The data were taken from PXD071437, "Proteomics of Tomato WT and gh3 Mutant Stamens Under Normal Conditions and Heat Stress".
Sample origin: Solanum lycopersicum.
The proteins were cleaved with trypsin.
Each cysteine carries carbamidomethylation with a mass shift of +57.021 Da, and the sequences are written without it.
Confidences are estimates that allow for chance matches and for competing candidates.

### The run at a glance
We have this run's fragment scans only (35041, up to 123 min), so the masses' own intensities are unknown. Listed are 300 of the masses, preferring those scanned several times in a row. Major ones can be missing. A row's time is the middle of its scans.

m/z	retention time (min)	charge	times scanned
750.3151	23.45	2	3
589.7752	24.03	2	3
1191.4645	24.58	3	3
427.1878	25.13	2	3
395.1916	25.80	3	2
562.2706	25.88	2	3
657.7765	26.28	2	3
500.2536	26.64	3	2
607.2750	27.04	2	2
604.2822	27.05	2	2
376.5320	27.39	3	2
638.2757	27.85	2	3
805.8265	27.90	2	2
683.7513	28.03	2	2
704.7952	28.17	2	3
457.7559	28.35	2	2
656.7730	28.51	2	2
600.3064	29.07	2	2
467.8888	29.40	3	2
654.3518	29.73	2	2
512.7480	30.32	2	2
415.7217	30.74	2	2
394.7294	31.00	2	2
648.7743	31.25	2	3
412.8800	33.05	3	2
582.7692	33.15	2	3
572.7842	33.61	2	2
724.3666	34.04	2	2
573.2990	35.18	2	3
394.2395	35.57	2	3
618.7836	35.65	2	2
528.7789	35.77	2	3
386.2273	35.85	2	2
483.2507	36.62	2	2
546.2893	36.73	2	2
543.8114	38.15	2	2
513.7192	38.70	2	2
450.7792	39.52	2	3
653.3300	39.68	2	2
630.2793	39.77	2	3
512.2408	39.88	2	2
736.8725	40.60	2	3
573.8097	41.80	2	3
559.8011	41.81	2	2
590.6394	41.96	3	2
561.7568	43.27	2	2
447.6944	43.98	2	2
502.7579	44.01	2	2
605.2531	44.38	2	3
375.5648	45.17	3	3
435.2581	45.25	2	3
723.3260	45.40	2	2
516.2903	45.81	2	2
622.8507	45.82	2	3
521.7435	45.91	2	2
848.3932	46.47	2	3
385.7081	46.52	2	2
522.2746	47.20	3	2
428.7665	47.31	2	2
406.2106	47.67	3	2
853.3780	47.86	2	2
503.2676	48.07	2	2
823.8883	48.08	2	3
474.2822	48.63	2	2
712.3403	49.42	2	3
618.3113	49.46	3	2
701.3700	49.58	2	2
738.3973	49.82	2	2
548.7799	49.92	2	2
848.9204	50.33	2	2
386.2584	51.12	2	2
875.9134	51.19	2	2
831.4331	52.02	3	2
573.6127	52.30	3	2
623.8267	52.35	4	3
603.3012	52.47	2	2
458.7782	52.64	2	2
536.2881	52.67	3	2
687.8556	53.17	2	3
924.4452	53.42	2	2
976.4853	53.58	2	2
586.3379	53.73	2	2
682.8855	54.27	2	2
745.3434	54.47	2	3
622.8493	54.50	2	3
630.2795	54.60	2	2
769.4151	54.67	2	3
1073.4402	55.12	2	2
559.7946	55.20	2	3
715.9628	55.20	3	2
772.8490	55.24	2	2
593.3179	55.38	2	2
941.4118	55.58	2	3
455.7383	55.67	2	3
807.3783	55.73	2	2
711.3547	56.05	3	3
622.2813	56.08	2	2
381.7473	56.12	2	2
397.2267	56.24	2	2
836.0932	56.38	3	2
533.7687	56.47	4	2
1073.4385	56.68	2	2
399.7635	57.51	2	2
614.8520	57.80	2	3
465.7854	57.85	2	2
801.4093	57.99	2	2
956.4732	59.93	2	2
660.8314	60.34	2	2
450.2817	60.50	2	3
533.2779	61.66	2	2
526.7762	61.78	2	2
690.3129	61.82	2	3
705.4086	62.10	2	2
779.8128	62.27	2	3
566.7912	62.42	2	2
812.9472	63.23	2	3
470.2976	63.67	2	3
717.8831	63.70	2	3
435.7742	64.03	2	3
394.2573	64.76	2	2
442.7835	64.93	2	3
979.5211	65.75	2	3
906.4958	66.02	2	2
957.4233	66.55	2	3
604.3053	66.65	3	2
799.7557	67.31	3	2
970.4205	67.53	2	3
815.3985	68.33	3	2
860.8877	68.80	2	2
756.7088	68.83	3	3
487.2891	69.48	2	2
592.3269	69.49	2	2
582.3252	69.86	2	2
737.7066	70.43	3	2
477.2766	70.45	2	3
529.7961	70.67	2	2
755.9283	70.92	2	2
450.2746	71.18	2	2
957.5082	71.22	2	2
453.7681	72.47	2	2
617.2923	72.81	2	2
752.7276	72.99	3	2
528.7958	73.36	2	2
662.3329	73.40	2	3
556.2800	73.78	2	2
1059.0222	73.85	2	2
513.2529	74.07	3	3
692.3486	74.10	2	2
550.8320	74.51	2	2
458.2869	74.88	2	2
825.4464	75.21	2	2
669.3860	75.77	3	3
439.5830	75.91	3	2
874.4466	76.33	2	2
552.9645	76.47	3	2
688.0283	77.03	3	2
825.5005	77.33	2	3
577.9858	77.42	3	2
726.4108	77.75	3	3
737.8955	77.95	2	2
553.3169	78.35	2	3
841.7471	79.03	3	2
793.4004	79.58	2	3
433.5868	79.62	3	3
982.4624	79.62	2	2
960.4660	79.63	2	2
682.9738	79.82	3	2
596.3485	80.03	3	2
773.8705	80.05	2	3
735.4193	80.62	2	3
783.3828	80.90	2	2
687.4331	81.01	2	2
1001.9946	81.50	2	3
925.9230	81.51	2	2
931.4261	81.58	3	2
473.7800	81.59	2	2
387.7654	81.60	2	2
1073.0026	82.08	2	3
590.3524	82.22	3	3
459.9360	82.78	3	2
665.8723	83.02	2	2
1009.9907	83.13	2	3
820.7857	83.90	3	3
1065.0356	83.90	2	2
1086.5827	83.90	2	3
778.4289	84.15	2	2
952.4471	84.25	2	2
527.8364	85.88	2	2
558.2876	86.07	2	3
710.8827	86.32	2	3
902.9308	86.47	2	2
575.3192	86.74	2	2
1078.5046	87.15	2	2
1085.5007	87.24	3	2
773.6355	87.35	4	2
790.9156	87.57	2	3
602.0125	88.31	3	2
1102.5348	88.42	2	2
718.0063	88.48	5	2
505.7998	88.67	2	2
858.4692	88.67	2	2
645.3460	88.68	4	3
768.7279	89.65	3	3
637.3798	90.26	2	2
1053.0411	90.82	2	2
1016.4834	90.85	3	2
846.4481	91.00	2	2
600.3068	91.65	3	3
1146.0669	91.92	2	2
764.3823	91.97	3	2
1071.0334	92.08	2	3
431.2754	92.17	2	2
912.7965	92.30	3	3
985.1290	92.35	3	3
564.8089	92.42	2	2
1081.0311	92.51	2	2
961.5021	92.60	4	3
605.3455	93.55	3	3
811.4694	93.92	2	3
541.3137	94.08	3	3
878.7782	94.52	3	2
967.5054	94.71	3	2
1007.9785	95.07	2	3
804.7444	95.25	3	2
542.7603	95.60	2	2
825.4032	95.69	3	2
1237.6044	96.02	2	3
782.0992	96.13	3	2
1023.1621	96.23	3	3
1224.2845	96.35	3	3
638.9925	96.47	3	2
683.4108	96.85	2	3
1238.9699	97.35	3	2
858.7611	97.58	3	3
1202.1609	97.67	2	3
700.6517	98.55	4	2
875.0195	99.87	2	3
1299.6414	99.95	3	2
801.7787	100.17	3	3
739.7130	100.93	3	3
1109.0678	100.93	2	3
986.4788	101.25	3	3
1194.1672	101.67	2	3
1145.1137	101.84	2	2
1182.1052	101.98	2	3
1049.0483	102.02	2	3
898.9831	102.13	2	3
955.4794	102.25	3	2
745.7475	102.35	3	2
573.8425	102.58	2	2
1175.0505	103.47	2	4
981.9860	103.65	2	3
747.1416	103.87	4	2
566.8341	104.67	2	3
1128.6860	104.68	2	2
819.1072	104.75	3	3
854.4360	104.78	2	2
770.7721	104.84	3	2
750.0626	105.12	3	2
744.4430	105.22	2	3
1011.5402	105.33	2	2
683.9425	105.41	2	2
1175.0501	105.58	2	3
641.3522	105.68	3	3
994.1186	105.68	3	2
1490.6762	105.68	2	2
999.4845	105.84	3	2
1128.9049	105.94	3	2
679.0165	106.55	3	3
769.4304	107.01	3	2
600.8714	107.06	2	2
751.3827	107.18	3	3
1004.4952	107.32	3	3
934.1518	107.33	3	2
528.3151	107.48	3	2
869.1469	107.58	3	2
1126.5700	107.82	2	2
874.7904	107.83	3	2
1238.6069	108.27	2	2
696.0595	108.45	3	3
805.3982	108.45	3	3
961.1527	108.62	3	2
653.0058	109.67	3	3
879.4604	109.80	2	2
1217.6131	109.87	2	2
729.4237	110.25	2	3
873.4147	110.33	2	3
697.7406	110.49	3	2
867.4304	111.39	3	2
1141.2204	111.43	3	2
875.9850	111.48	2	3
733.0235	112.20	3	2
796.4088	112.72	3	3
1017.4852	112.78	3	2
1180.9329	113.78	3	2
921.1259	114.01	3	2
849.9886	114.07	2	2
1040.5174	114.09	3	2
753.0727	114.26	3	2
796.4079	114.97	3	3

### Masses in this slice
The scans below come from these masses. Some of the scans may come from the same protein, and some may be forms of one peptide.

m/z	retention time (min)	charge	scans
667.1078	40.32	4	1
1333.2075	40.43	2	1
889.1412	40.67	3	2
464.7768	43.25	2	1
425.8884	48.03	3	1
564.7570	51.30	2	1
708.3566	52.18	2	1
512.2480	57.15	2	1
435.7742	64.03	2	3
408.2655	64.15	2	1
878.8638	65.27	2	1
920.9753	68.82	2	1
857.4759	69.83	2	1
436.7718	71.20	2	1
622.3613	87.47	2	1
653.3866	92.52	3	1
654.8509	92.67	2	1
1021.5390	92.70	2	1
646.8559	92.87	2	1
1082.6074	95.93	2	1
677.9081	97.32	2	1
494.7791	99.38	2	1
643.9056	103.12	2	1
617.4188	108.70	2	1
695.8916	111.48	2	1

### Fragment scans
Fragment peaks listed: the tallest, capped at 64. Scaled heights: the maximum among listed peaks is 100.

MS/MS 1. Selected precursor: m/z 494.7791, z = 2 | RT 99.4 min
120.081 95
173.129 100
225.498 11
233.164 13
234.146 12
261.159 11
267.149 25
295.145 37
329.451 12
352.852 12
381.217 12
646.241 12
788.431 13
First choice: SLFFLFSK
Match probability: 70%
Runners-up: none close
Source protein: TOG domain-containing protein (LOC101246338, A0A3Q7G4A9), if the peptide is right
Assigned peaks: 234.15 (y2); 381.22 (y3); 788.43 (y6); 173.13 (a2); 233.16 (int. LF-28); 261.16 (int. LF); 267.15 (int. FF-28); 295.15 (int. FF); 120.08 (imm F)

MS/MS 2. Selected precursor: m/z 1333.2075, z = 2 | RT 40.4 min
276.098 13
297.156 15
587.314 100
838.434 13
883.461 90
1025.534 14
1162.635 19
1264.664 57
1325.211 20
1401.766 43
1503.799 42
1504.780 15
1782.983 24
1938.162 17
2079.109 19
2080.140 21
First choice: LAQGPGGEKPVQPAAPAAAAPAQPAQGSK
Match probability: 60%
Runners-up: none close
Source protein: Ribosomal protein L19 (LOC101261236, A0A3Q7GQ29), if the peptide is right
Assigned peaks: 587.31 (y6); 883.46 (y9); 1025.53 (y11); 1264.66 (y14); 1503.80 (y17); 838.43 (b9); 1162.64 (b12); 1401.77 (b15); 1782.98 (b20); 2079.11 (b23); 297.16 (int. QPA)

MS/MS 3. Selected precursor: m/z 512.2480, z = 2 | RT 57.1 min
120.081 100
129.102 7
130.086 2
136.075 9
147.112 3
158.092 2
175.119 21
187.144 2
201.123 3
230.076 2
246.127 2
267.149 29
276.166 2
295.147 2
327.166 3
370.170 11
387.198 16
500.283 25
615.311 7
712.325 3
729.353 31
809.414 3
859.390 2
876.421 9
First choice: FFNDLPDR
Match probability: 99%
Runners-up: none close
Source protein: TOG domain-containing protein (LOC101246338, A0A3Q7G4A9)
Assigned peaks: 175.12 (y1); 387.20 (y3); 500.28 (y4); 615.31 (y5); 729.35 (y6); 876.42 (y7); 295.15 (b2); 158.09 (y1-17); 370.17 (y3-17); 712.33 (y6-17); 859.39 (y7-17); 267.15 (a2); 230.08 (int. ND); 120.08 (imm F)

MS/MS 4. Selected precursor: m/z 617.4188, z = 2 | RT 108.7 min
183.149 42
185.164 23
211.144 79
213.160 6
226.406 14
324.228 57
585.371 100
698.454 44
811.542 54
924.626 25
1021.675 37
First choice: VLPLIIPILSR
Match probability: 99%
Runners-up: none close
Source protein: TOG domain-containing protein (LOC101246338, A0A3Q7G4A9)
Assigned peaks: 585.37 (y5); 698.45 (y6); 811.54 (y7); 924.63 (y8); 1021.68 (y9); 213.16 (b2); 185.16 (a2); 183.15 (int. LP-28); 211.14 (int. LP); 324.23 (int. LPL)

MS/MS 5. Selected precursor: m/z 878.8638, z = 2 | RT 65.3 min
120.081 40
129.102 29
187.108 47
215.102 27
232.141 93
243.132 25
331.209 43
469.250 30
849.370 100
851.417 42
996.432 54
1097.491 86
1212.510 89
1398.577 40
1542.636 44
First choice: DVGSGEDTFDCGWVGR
Match probability: 99%
Runners-up: none close
Source protein: TOG domain-containing protein (LOC101246338, A0A3Q7G4A9)
Assigned peaks: 232.14 (y2); 331.21 (y3); 849.37 (y7); 996.43 (y8); 1097.49 (y9); 1212.51 (y10); 1398.58 (y12); 1542.64 (y14); 215.10 (b2); 187.11 (a2); 120.08 (imm F)

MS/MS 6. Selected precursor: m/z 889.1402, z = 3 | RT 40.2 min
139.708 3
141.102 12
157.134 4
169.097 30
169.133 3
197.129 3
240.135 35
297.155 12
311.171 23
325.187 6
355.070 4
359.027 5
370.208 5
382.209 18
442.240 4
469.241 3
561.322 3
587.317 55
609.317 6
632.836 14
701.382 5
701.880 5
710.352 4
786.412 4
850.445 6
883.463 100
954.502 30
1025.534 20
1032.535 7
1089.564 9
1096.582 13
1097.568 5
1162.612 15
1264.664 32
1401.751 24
First choice: LAQGPGGEKPVQPAAPAAAAPAQPAQGSK
Match probability: 90%
Runners-up: none close
Source protein: Ribosomal protein L19 (LOC101261236, A0A3Q7GQ29)
Assigned peaks: 587.32 (y6); 786.41 (y8); 883.46 (y9); 442.24 (y9^2); 954.50 (y10); 1025.53 (y11); 1096.58 (y12); 1264.66 (y14); 632.84 (y14^2); 370.21 (b4); 710.35 (b8); 1162.61 (b12); 1401.75 (b15); 701.38 (b15^2); 469.24 (y10-17^2); 157.13 (a2); 141.10 (int. PA-28); 169.10 (int. PA); 169.13 (int. PV-28); 197.13 (int. PV); 240.14 (int. PAA); 297.16 (int. QPA); 311.17 (int. AAPA); 325.19 (int. PVQ); 382.21 (int. PAAAA); 701.88 (b15^2+i)

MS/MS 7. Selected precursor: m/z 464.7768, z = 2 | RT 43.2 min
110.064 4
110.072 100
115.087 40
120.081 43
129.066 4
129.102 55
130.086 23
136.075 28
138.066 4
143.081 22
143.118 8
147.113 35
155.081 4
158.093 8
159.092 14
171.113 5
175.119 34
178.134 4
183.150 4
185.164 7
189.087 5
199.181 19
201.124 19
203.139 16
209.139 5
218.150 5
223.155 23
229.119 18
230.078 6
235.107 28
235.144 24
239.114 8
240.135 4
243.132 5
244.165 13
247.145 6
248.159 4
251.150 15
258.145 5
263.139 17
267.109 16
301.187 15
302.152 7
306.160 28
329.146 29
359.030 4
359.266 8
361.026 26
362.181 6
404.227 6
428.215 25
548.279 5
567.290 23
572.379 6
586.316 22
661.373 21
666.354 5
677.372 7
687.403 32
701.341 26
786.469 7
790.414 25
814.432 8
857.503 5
First choice: AAVDNVVIK
Match probability: 99%
Runners-up: none close
Source protein: TOG domain-containing protein (LOC101246338, A0A3Q7G4A9)
Assigned peaks: 147.11 (y1); 359.27 (y3); 572.38 (y5); 687.40 (y6); 786.47 (y7); 857.50 (y8); 143.08 (b2); 129.10 (y1-18); 130.09 (y1-17); 115.09 (a2)

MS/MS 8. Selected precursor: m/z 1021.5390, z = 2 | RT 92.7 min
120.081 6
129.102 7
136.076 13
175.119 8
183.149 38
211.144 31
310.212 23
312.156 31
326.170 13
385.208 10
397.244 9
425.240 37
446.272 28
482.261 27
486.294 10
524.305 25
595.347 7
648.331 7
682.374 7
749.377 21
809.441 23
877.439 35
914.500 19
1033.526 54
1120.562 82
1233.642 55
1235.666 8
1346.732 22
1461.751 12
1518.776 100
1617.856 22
First choice: VDPLVGDLLSGVQTSDTGIR
Match probability: 99%
Runners-up: none close
Source protein: TOG domain-containing protein (LOC101246338, A0A3Q7G4A9)
Assigned peaks: 175.12 (y1); 446.27 (y4); 648.33 (y6); 749.38 (y7); 877.44 (y8); 1033.53 (y10); 1120.56 (y11); 1233.64 (y12); 1346.73 (y13); 1461.75 (y14); 1518.78 (y15); 1617.86 (y16); 914.50 (y18^2); 312.16 (b3); 425.24 (b4); 524.31 (b5); 809.44 (b8); 397.24 (a4); 183.15 (int. PL-28); 211.14 (int. PL); 310.21 (int. PLV); 326.17 (int. DPL); 385.21 (int. LVGD); 482.26 (int. PLVGD); 595.35 (int. PLVGDL)

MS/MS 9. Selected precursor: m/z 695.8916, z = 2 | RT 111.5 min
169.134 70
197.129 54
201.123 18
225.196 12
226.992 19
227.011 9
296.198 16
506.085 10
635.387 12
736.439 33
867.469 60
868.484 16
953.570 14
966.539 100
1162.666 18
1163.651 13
First choice: DLPVVMTFLISR
Match probability: 90%
Runners-up: none close
Source protein: TOG domain-containing protein (LOC101246338, A0A3Q7G4A9)
Assigned peaks: 635.39 (y5); 736.44 (y6); 867.47 (y7); 966.54 (y8); 1162.67 (y10); 201.12 (a2); 169.13 (int. PV-28); 197.13 (int. PV); 296.20 (int. PVV)

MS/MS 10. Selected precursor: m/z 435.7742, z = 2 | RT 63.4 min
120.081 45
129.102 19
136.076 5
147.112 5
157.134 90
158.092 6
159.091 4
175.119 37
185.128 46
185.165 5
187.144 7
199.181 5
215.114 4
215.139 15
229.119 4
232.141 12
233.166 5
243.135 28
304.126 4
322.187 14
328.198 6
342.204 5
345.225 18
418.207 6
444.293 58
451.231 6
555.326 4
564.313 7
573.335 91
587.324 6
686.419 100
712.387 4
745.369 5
First choice: AIIEVLGR
Match probability: 99%
Runners-up: none close
Source protein: TOG domain-containing protein (LOC101246338, A0A3Q7G4A9)
Assigned peaks: 175.12 (y1); 232.14 (y2); 345.23 (y3); 444.29 (y4); 573.34 (y5); 686.42 (y6); 185.13 (b2); 158.09 (y1-17); 215.11 (y2-17); 328.20 (y3-17); 555.33 (y5-18); 157.13 (a2); 215.14 (int. IE-28); 229.12 (int. EV); 243.14 (int. IE); 342.20 (int. IEV)

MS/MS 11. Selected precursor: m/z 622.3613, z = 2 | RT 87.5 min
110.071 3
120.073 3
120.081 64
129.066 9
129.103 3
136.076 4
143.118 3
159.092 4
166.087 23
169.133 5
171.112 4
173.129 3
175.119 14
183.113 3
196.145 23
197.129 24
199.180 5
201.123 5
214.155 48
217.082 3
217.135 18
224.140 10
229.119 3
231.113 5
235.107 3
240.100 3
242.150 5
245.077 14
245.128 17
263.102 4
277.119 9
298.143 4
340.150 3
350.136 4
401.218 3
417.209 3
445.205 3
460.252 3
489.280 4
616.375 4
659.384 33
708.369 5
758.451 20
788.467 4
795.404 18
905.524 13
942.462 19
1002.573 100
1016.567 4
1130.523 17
First choice: QIPFVGILSNR
Match probability: 99%
Runners-up: none close
Source protein: Pectin acetylesterase (LOC101268518, A0A3Q7EQS7)
Assigned peaks: 175.12 (y1); 489.28 (y4); 659.38 (y6); 758.45 (y7); 905.52 (y8); 1002.57 (y9); 242.15 (b2); 224.14 (b2-18); 214.16 (a2); 143.12 (int. GI-28); 171.11 (int. GI); 173.13 (int. LS-28); 183.11 (int. LS-18); 201.12 (int. LS); 217.14 (int. PF-28); 245.13 (int. PF); 401.22 (int. PFVG); 120.08 (imm F)

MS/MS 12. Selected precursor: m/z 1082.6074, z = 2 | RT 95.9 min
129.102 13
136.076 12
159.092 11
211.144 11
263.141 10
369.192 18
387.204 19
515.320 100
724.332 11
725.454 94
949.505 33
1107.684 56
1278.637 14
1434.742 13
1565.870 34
First choice: IWSLVSQNEPSVVPIPLASK
Match probability: 90%
Runners-up: none close
Source protein: TOG domain-containing protein (LOC101246338, A0A3Q7G4A9)
Assigned peaks: 515.32 (y5); 725.45 (y7); 1107.68 (y11); 1565.87 (y15); 387.20 (b3); 129.10 (y1-18); 369.19 (b3-18); 211.14 (int. PI); 159.09 (imm W)

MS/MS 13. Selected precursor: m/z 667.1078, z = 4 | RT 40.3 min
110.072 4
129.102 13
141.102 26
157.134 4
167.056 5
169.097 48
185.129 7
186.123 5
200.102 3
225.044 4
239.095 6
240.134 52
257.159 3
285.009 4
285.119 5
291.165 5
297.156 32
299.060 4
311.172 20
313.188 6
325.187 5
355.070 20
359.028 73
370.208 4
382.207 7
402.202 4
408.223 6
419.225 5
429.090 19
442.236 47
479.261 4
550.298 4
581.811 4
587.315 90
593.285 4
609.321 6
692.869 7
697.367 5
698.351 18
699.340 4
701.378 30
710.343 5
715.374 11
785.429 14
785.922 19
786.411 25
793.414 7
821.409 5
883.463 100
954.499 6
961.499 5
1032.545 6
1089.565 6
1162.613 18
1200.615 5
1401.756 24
The same neutral mass as scan 6, at another charge and at about the same time. The peaks in common include scan 6's b12, b15, b15^2, y6, y8, y9, y9^2 and y10.
First choice: LAQGPGGEKPVQPAAPAAAAPAQPAQGSK
Match probability: 99%
Runners-up: none close
Source protein: Ribosomal protein L19 (LOC101261236, A0A3Q7GQ29)
Assigned peaks: 291.17 (y3); 419.23 (y4); 587.32 (y6); 715.37 (y7); 786.41 (y8); 883.46 (y9); 442.24 (y9^2); 954.50 (y10); 185.13 (b2); 313.19 (b3); 370.21 (b4); 710.34 (b8); 1162.61 (b12); 581.81 (b12^2); 1401.76 (b15); 701.38 (b15^2); 785.43 (b17^2); 129.10 (y1-18); 402.20 (y4-17); 697.37 (y7-18); 698.35 (y7-17); 821.41 (b9-17); 692.87 (b15-17^2); 157.13 (a2); 141.10 (int. PA-28); 169.10 (int. PA); 200.10 (int. AQ); 240.13 (int. PAA); 297.16 (int. QPA); 311.17 (int. AAPA); 325.19 (int. PVQ); 382.21 (int. PAAAA); 408.22 (int. PAAPA); 479.26 (int. PAAPAA)

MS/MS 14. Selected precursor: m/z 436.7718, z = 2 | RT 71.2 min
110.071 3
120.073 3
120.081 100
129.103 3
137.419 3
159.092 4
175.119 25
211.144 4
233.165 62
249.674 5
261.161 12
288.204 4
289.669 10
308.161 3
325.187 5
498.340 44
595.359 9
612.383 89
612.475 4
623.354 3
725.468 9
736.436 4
First choice: FINPLLR
Match probability: 99%
Runners-up: none close
Source protein: TOG domain-containing protein (LOC101246338, A0A3Q7G4A9)
Assigned peaks: 175.12 (y1); 288.20 (y2); 498.34 (y4); 249.67 (y4^2); 612.38 (y5); 725.47 (y6); 261.16 (b2); 595.36 (y5-17); 233.17 (a2); 211.14 (int. PL); 325.19 (int. INP); 120.08 (imm F)

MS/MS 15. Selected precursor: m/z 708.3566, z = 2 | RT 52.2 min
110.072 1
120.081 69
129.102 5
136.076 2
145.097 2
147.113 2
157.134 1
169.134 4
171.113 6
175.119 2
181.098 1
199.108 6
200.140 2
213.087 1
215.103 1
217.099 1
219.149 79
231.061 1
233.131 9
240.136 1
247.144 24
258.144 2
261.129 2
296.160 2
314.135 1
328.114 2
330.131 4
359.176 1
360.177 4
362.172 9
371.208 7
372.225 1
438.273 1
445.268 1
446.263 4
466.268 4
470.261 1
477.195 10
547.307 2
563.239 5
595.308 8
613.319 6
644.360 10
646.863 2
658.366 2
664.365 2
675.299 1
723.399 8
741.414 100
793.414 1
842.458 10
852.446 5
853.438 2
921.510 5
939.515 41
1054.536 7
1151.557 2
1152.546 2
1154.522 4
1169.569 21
First choice: FVDDPTPPTGLEK
Match probability: 99%
Runners-up: none close
Source protein: Photosystem II 22 kDa protein, chloroplastic (PSBS, P54773)
Assigned peaks: 147.11 (y1); 446.26 (y4); 547.31 (y5); 644.36 (y6); 741.41 (y7); 371.21 (y7^2); 842.46 (y8); 939.52 (y9); 470.26 (y9^2); 1054.54 (y10); 1169.57 (y11); 247.14 (b2); 362.17 (b3); 477.20 (b4); 675.30 (b6); 129.10 (y1-18); 258.14 (y2-18); 723.40 (y7-18); 921.51 (y9-18); 1151.56 (y11-18); 1152.55 (y11-17); 219.15 (a2); 171.11 (int. GL); 181.10 (int. PT-18); 199.11 (int. PT); 213.09 (int. DP); 215.10 (int. VD); 231.06 (int. DD); 296.16 (int. PTP); 314.14 (int. DPT); 328.11 (int. DDP); 330.13 (int. VDD); 466.27 (int. PPTGL); 595.31 (int. PPTGLE); 120.08 (imm F)

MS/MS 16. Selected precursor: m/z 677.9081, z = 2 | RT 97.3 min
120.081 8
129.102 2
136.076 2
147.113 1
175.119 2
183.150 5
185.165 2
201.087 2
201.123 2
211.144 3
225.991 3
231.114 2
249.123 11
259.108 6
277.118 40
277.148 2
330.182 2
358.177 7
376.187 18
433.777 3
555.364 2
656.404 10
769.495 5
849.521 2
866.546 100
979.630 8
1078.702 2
First choice: EFVIPITGPLIR
Match probability: 99%
Runners-up: none close
Source protein: TOG domain-containing protein (LOC101246338, A0A3Q7G4A9)
Assigned peaks: 175.12 (y1); 555.36 (y5); 656.40 (y6); 769.50 (y7); 866.55 (y8); 433.78 (y8^2); 979.63 (y9); 1078.70 (y10); 277.12 (b2); 376.19 (b3); 849.52 (y8-17); 259.11 (b2-18); 358.18 (b3-18); 249.12 (a2); 183.15 (int. IP-28); 211.14 (int. IP); 120.08 (imm F)

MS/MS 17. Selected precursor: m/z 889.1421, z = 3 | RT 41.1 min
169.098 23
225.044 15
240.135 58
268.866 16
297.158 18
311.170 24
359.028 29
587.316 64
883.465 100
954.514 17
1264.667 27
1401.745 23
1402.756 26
The same neutral mass as scan 13, in a different charge state. Shared peaks include scan 13's b15, y6 and y9.
First choice: LAQGPGGEKPVQPAAPAAAAPAQPAQGSK
Match probability: 60%
Runners-up: none close
Source protein: Ribosomal protein L19 (LOC101261236, A0A3Q7GQ29), if the peptide is right
Assigned peaks: 587.32 (y6); 883.47 (y9); 1264.67 (y14); 1401.75 (b15); 169.10 (int. PA); 240.14 (int. PAA); 297.16 (int. QPA); 311.17 (int. AAPA); 1402.76 (b15+i)

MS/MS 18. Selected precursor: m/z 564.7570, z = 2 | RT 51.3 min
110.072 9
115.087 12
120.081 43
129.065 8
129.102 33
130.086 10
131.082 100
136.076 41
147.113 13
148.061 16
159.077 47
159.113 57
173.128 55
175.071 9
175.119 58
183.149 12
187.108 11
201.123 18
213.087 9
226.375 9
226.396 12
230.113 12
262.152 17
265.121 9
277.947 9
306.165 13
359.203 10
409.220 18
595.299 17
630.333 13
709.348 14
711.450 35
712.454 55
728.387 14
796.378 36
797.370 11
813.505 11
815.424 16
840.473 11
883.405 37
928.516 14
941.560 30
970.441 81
First choice: SASSSNWFSR
Match probability: 99%
Runners-up: none close
Source protein: TOG domain-containing protein (LOC101246338, A0A3Q7G4A9)
Assigned peaks: 175.12 (y1); 262.15 (y2); 409.22 (y3); 595.30 (y4); 709.35 (y5); 796.38 (y6); 883.41 (y7); 970.44 (y8); 159.08 (b2); 131.08 (a2); 175.07 (int. SS); 120.08 (imm F)

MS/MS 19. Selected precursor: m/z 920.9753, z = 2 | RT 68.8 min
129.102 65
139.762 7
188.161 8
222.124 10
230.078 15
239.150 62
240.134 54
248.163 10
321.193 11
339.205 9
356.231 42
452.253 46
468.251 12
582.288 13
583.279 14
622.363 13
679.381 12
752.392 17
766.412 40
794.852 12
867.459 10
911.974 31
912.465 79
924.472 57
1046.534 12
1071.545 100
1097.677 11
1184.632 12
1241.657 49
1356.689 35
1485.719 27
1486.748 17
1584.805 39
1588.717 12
First choice: QKVEDGIFGTSGGIGFTK
Match probability: 99%
Runners-up: none close
Source protein: Photosystem II 22 kDa protein, chloroplastic (PSBS, P54773)
Assigned peaks: 248.16 (y2); 452.25 (y4); 622.36 (y6); 679.38 (y7); 766.41 (y8); 867.46 (y9); 924.47 (y10); 1071.55 (y11); 1184.63 (y12); 1241.66 (y13); 1356.69 (y14); 1485.72 (y15); 1584.81 (y16); 356.23 (b3); 129.10 (y1-18); 239.15 (b2-18); 240.13 (b2-17); 339.21 (b3-17); 468.25 (b4-17); 582.29 (b5-18); 583.28 (b5-17); 752.39 (b7-18); 911.97 (precursor-18^2); 912.47 (precursor-17^2)

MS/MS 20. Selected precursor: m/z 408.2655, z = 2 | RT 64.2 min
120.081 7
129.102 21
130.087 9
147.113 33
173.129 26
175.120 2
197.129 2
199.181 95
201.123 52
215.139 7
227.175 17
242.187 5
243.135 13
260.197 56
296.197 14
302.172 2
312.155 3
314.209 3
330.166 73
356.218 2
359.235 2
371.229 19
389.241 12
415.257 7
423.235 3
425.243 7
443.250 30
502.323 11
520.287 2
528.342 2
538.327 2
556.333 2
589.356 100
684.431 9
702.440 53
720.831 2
First choice: ILSLEIK
Match probability: 85%
Runners-up: none close
Assigned peaks: 147.11 (y1); 260.20 (y2); 389.24 (y3); 502.32 (y4); 589.36 (y5); 702.44 (y6); 227.18 (b2); 314.21 (b3); 556.33 (b5); 129.10 (y1-18); 130.09 (y1-17); 242.19 (y2-18); 371.23 (y3-18); 684.43 (y6-18); 296.20 (b3-18); 538.33 (b5-18); 199.18 (a2); 528.34 (a5); 173.13 (int. LS-28); 201.12 (int. LS); 215.14 (int. LE-28); 243.14 (int. LE); 312.16 (int. SLE-18); 330.17 (int. SLE); 356.22 (int. LEI); 443.25 (int. LSLE)

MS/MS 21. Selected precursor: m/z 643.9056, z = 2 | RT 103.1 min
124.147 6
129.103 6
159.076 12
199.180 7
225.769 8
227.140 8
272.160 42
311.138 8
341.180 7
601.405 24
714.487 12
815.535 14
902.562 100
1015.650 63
First choice: SAILSTLSIIIR
Match probability: 99%
Runners-up: none close
Source protein: TOG domain-containing protein (LOC101246338, A0A3Q7G4A9)
Assigned peaks: 601.41 (y5); 714.49 (y6); 815.54 (y7); 902.56 (y8); 1015.65 (y9); 159.08 (b2); 272.16 (b3)

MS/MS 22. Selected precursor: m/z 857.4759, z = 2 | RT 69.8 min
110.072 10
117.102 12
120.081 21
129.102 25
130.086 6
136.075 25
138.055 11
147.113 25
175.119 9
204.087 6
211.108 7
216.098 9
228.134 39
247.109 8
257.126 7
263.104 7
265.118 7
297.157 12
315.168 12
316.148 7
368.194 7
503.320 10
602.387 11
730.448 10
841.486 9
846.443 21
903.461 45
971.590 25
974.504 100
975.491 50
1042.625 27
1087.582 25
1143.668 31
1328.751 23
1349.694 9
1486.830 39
First choice: VQSAGQTALQQVGSVIK
Match probability: 99%
Runners-up: none close
Source protein: TOG domain-containing protein (LOC101246338, A0A3Q7G4A9)
Assigned peaks: 147.11 (y1); 503.32 (y5); 602.39 (y6); 730.45 (y7); 971.59 (y9); 1042.63 (y10); 1143.67 (y11); 1328.75 (y13); 1486.83 (y15); 228.13 (b2); 315.17 (b3); 129.10 (y1-18); 130.09 (y1-17); 841.49 (y8-17); 211.11 (b2-17); 297.16 (b3-18); 368.19 (b4-18); 216.10 (int. QS); 257.13 (int. QQ)
Likely co-fragmented peptide: YTVDFIAGGATQNSIR/2 at m/z 856.93, with 175.12 (y1); 265.12 (b2); 846.44 (y8); 903.46 (y9); 974.50 (y10); 1087.58 (y11)

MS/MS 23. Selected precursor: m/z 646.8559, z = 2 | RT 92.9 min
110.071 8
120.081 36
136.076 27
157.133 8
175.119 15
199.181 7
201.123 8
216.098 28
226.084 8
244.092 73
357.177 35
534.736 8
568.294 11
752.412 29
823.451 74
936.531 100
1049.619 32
First choice: NEILAALYMVR
Match probability: 99%
Runners-up: none close
Source protein: TOG domain-containing protein (LOC101246338, A0A3Q7G4A9)
Assigned peaks: 175.12 (y1); 568.29 (y4); 752.41 (y6); 823.45 (y7); 936.53 (y8); 1049.62 (y9); 244.09 (b2); 357.18 (b3); 226.08 (b2-18); 216.10 (a2); 136.08 (imm Y)

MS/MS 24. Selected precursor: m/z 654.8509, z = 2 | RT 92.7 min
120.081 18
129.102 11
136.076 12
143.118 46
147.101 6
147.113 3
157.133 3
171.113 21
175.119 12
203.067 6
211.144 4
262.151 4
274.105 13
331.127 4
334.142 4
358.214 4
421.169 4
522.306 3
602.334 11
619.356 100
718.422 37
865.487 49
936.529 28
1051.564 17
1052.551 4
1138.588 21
First choice: GLSDAFVPLFSR
Match probability: 99%
Runners-up: none close
Source protein: TOG domain-containing protein (LOC101246338, A0A3Q7G4A9)
Assigned peaks: 175.12 (y1); 262.15 (y2); 522.31 (y4); 619.36 (y5); 718.42 (y6); 865.49 (y7); 936.53 (y8); 1051.56 (y9); 1138.59 (y10); 171.11 (b2); 602.33 (y5-17); 143.12 (a2); 203.07 (int. SD); 211.14 (int. PL); 274.11 (int. SDA); 334.14 (int. DAF); 358.21 (int. PLF); 421.17 (int. SDAF); 120.08 (imm F)

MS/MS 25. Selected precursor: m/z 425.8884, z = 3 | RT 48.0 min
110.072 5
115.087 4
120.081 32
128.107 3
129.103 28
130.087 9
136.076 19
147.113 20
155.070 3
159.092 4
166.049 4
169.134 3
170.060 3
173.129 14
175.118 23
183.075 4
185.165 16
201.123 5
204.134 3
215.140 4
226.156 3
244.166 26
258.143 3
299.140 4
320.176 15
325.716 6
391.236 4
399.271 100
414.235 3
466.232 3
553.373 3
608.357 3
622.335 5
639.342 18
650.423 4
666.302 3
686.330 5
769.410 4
First choice: none found

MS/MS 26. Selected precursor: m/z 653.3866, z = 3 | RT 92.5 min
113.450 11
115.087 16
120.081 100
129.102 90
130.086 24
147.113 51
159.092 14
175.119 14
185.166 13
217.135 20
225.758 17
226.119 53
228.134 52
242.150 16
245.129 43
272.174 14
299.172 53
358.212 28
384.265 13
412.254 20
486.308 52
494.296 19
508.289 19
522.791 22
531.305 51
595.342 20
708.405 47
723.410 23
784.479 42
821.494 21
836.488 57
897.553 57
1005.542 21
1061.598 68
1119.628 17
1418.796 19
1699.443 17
First choice: GGIALKPFLPQLQTTFVK
Match probability: 99%
Runners-up: none close
Source protein: TOG domain-containing protein (LOC101246338, A0A3Q7G4A9)
Assigned peaks: 147.11 (y1); 494.30 (y4); 595.34 (y5); 723.41 (y6); 836.49 (y7); 1061.60 (y9); 531.31 (y9^2); 1418.80 (y12); 228.13 (b3); 299.17 (b4); 412.25 (b5); 784.48 (b8); 897.55 (b9); 129.10 (y1-18); 130.09 (y1-17); 522.79 (y9-17^2); 821.49 (y14-18^2); 217.14 (int. PF-28); 226.12 (int. PQ); 242.15 (int. QL); 245.13 (int. PF); 358.21 (int. PFL); 486.31 (int. LKPF); 120.08 (imm F)

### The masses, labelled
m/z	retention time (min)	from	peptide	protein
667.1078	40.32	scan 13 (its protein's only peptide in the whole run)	LAQGPGGEKPVQPAAPAAAAPAQPAQGSK	Ribosomal protein L19 (A0A3Q7GQ29) (rests on one peptide)
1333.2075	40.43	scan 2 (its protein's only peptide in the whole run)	LAQGPGGEKPVQPAAPAAAAPAQPAQGSK (uncertain)	Ribosomal protein L19 (A0A3Q7GQ29), if the peptide is right (rests on one peptide)
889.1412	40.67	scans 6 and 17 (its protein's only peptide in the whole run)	LAQGPGGEKPVQPAAPAAAAPAQPAQGSK	Ribosomal protein L19 (A0A3Q7GQ29) (rests on one peptide)
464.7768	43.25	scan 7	AAVDNVVIK	TOG domain-containing protein (A0A3Q7G4A9)
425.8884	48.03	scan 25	not assigned	-
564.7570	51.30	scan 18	SASSSNWFSR	TOG domain-containing protein (A0A3Q7G4A9)
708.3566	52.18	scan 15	FVDDPTPPTGLEK	PSBS
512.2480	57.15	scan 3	FFNDLPDR	TOG domain-containing protein (A0A3Q7G4A9)
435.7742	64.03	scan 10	AIIEVLGR	TOG domain-containing protein (A0A3Q7G4A9)
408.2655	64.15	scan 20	ILSLEIK	-
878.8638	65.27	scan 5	DVGSGEDTFDCGWVGR	TOG domain-containing protein (A0A3Q7G4A9)
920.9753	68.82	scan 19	QKVEDGIFGTSGGIGFTK	PSBS
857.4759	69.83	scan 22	VQSAGQTALQQVGSVIK	TOG domain-containing protein (A0A3Q7G4A9)
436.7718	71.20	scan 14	FINPLLR	TOG domain-containing protein (A0A3Q7G4A9)
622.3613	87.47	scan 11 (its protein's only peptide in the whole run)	QIPFVGILSNR	Pectin acetylesterase (A0A3Q7EQS7) (rests on one peptide)
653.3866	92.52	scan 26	GGIALKPFLPQLQTTFVK	TOG domain-containing protein (A0A3Q7G4A9)
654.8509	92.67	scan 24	GLSDAFVPLFSR	TOG domain-containing protein (A0A3Q7G4A9)
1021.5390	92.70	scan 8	VDPLVGDLLSGVQTSDTGIR	TOG domain-containing protein (A0A3Q7G4A9)
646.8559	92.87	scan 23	NEILAALYMVR	TOG domain-containing protein (A0A3Q7G4A9)
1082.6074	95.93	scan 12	IWSLVSQNEPSVVPIPLASK	TOG domain-containing protein (A0A3Q7G4A9)
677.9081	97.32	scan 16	EFVIPITGPLIR	TOG domain-containing protein (A0A3Q7G4A9)
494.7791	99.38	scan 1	SLFFLFSK (uncertain)	TOG domain-containing protein (A0A3Q7G4A9), if the peptide is right
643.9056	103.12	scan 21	SAILSTLSIIIR	TOG domain-containing protein (A0A3Q7G4A9)
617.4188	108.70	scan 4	VLPLIIPILSR	TOG domain-containing protein (A0A3Q7G4A9)
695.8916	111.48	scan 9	DLPVVMTFLISR	TOG domain-containing protein (A0A3Q7G4A9)

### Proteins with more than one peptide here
- Scans 3, 4, 5, 7, 8, 9, 10, 12, 14, 16, 18, 21, 22, 23, 24 and 26: 16 peptides of TOG domain-containing protein (LOC101246338, A0A3Q7G4A9). These scans cover residues 66-74, 229-240, 497-516, 735-742, 891-897, 1178-1193, 1211-1222, 1514-1530, 1831-1838, 1842-1852, 1919-1929, 2261-2272, 2284-2295, 2297-2314, 2341-2360 and 2431-2440 of its 2623 residues. Scan 1 may belong here too.
- Scans 15 and 19: 2 peptides of Photosystem II 22 kDa protein, chloroplastic (PSBS, P54773). These scans cover residues 80-97 and 165-177 of its 276 residues.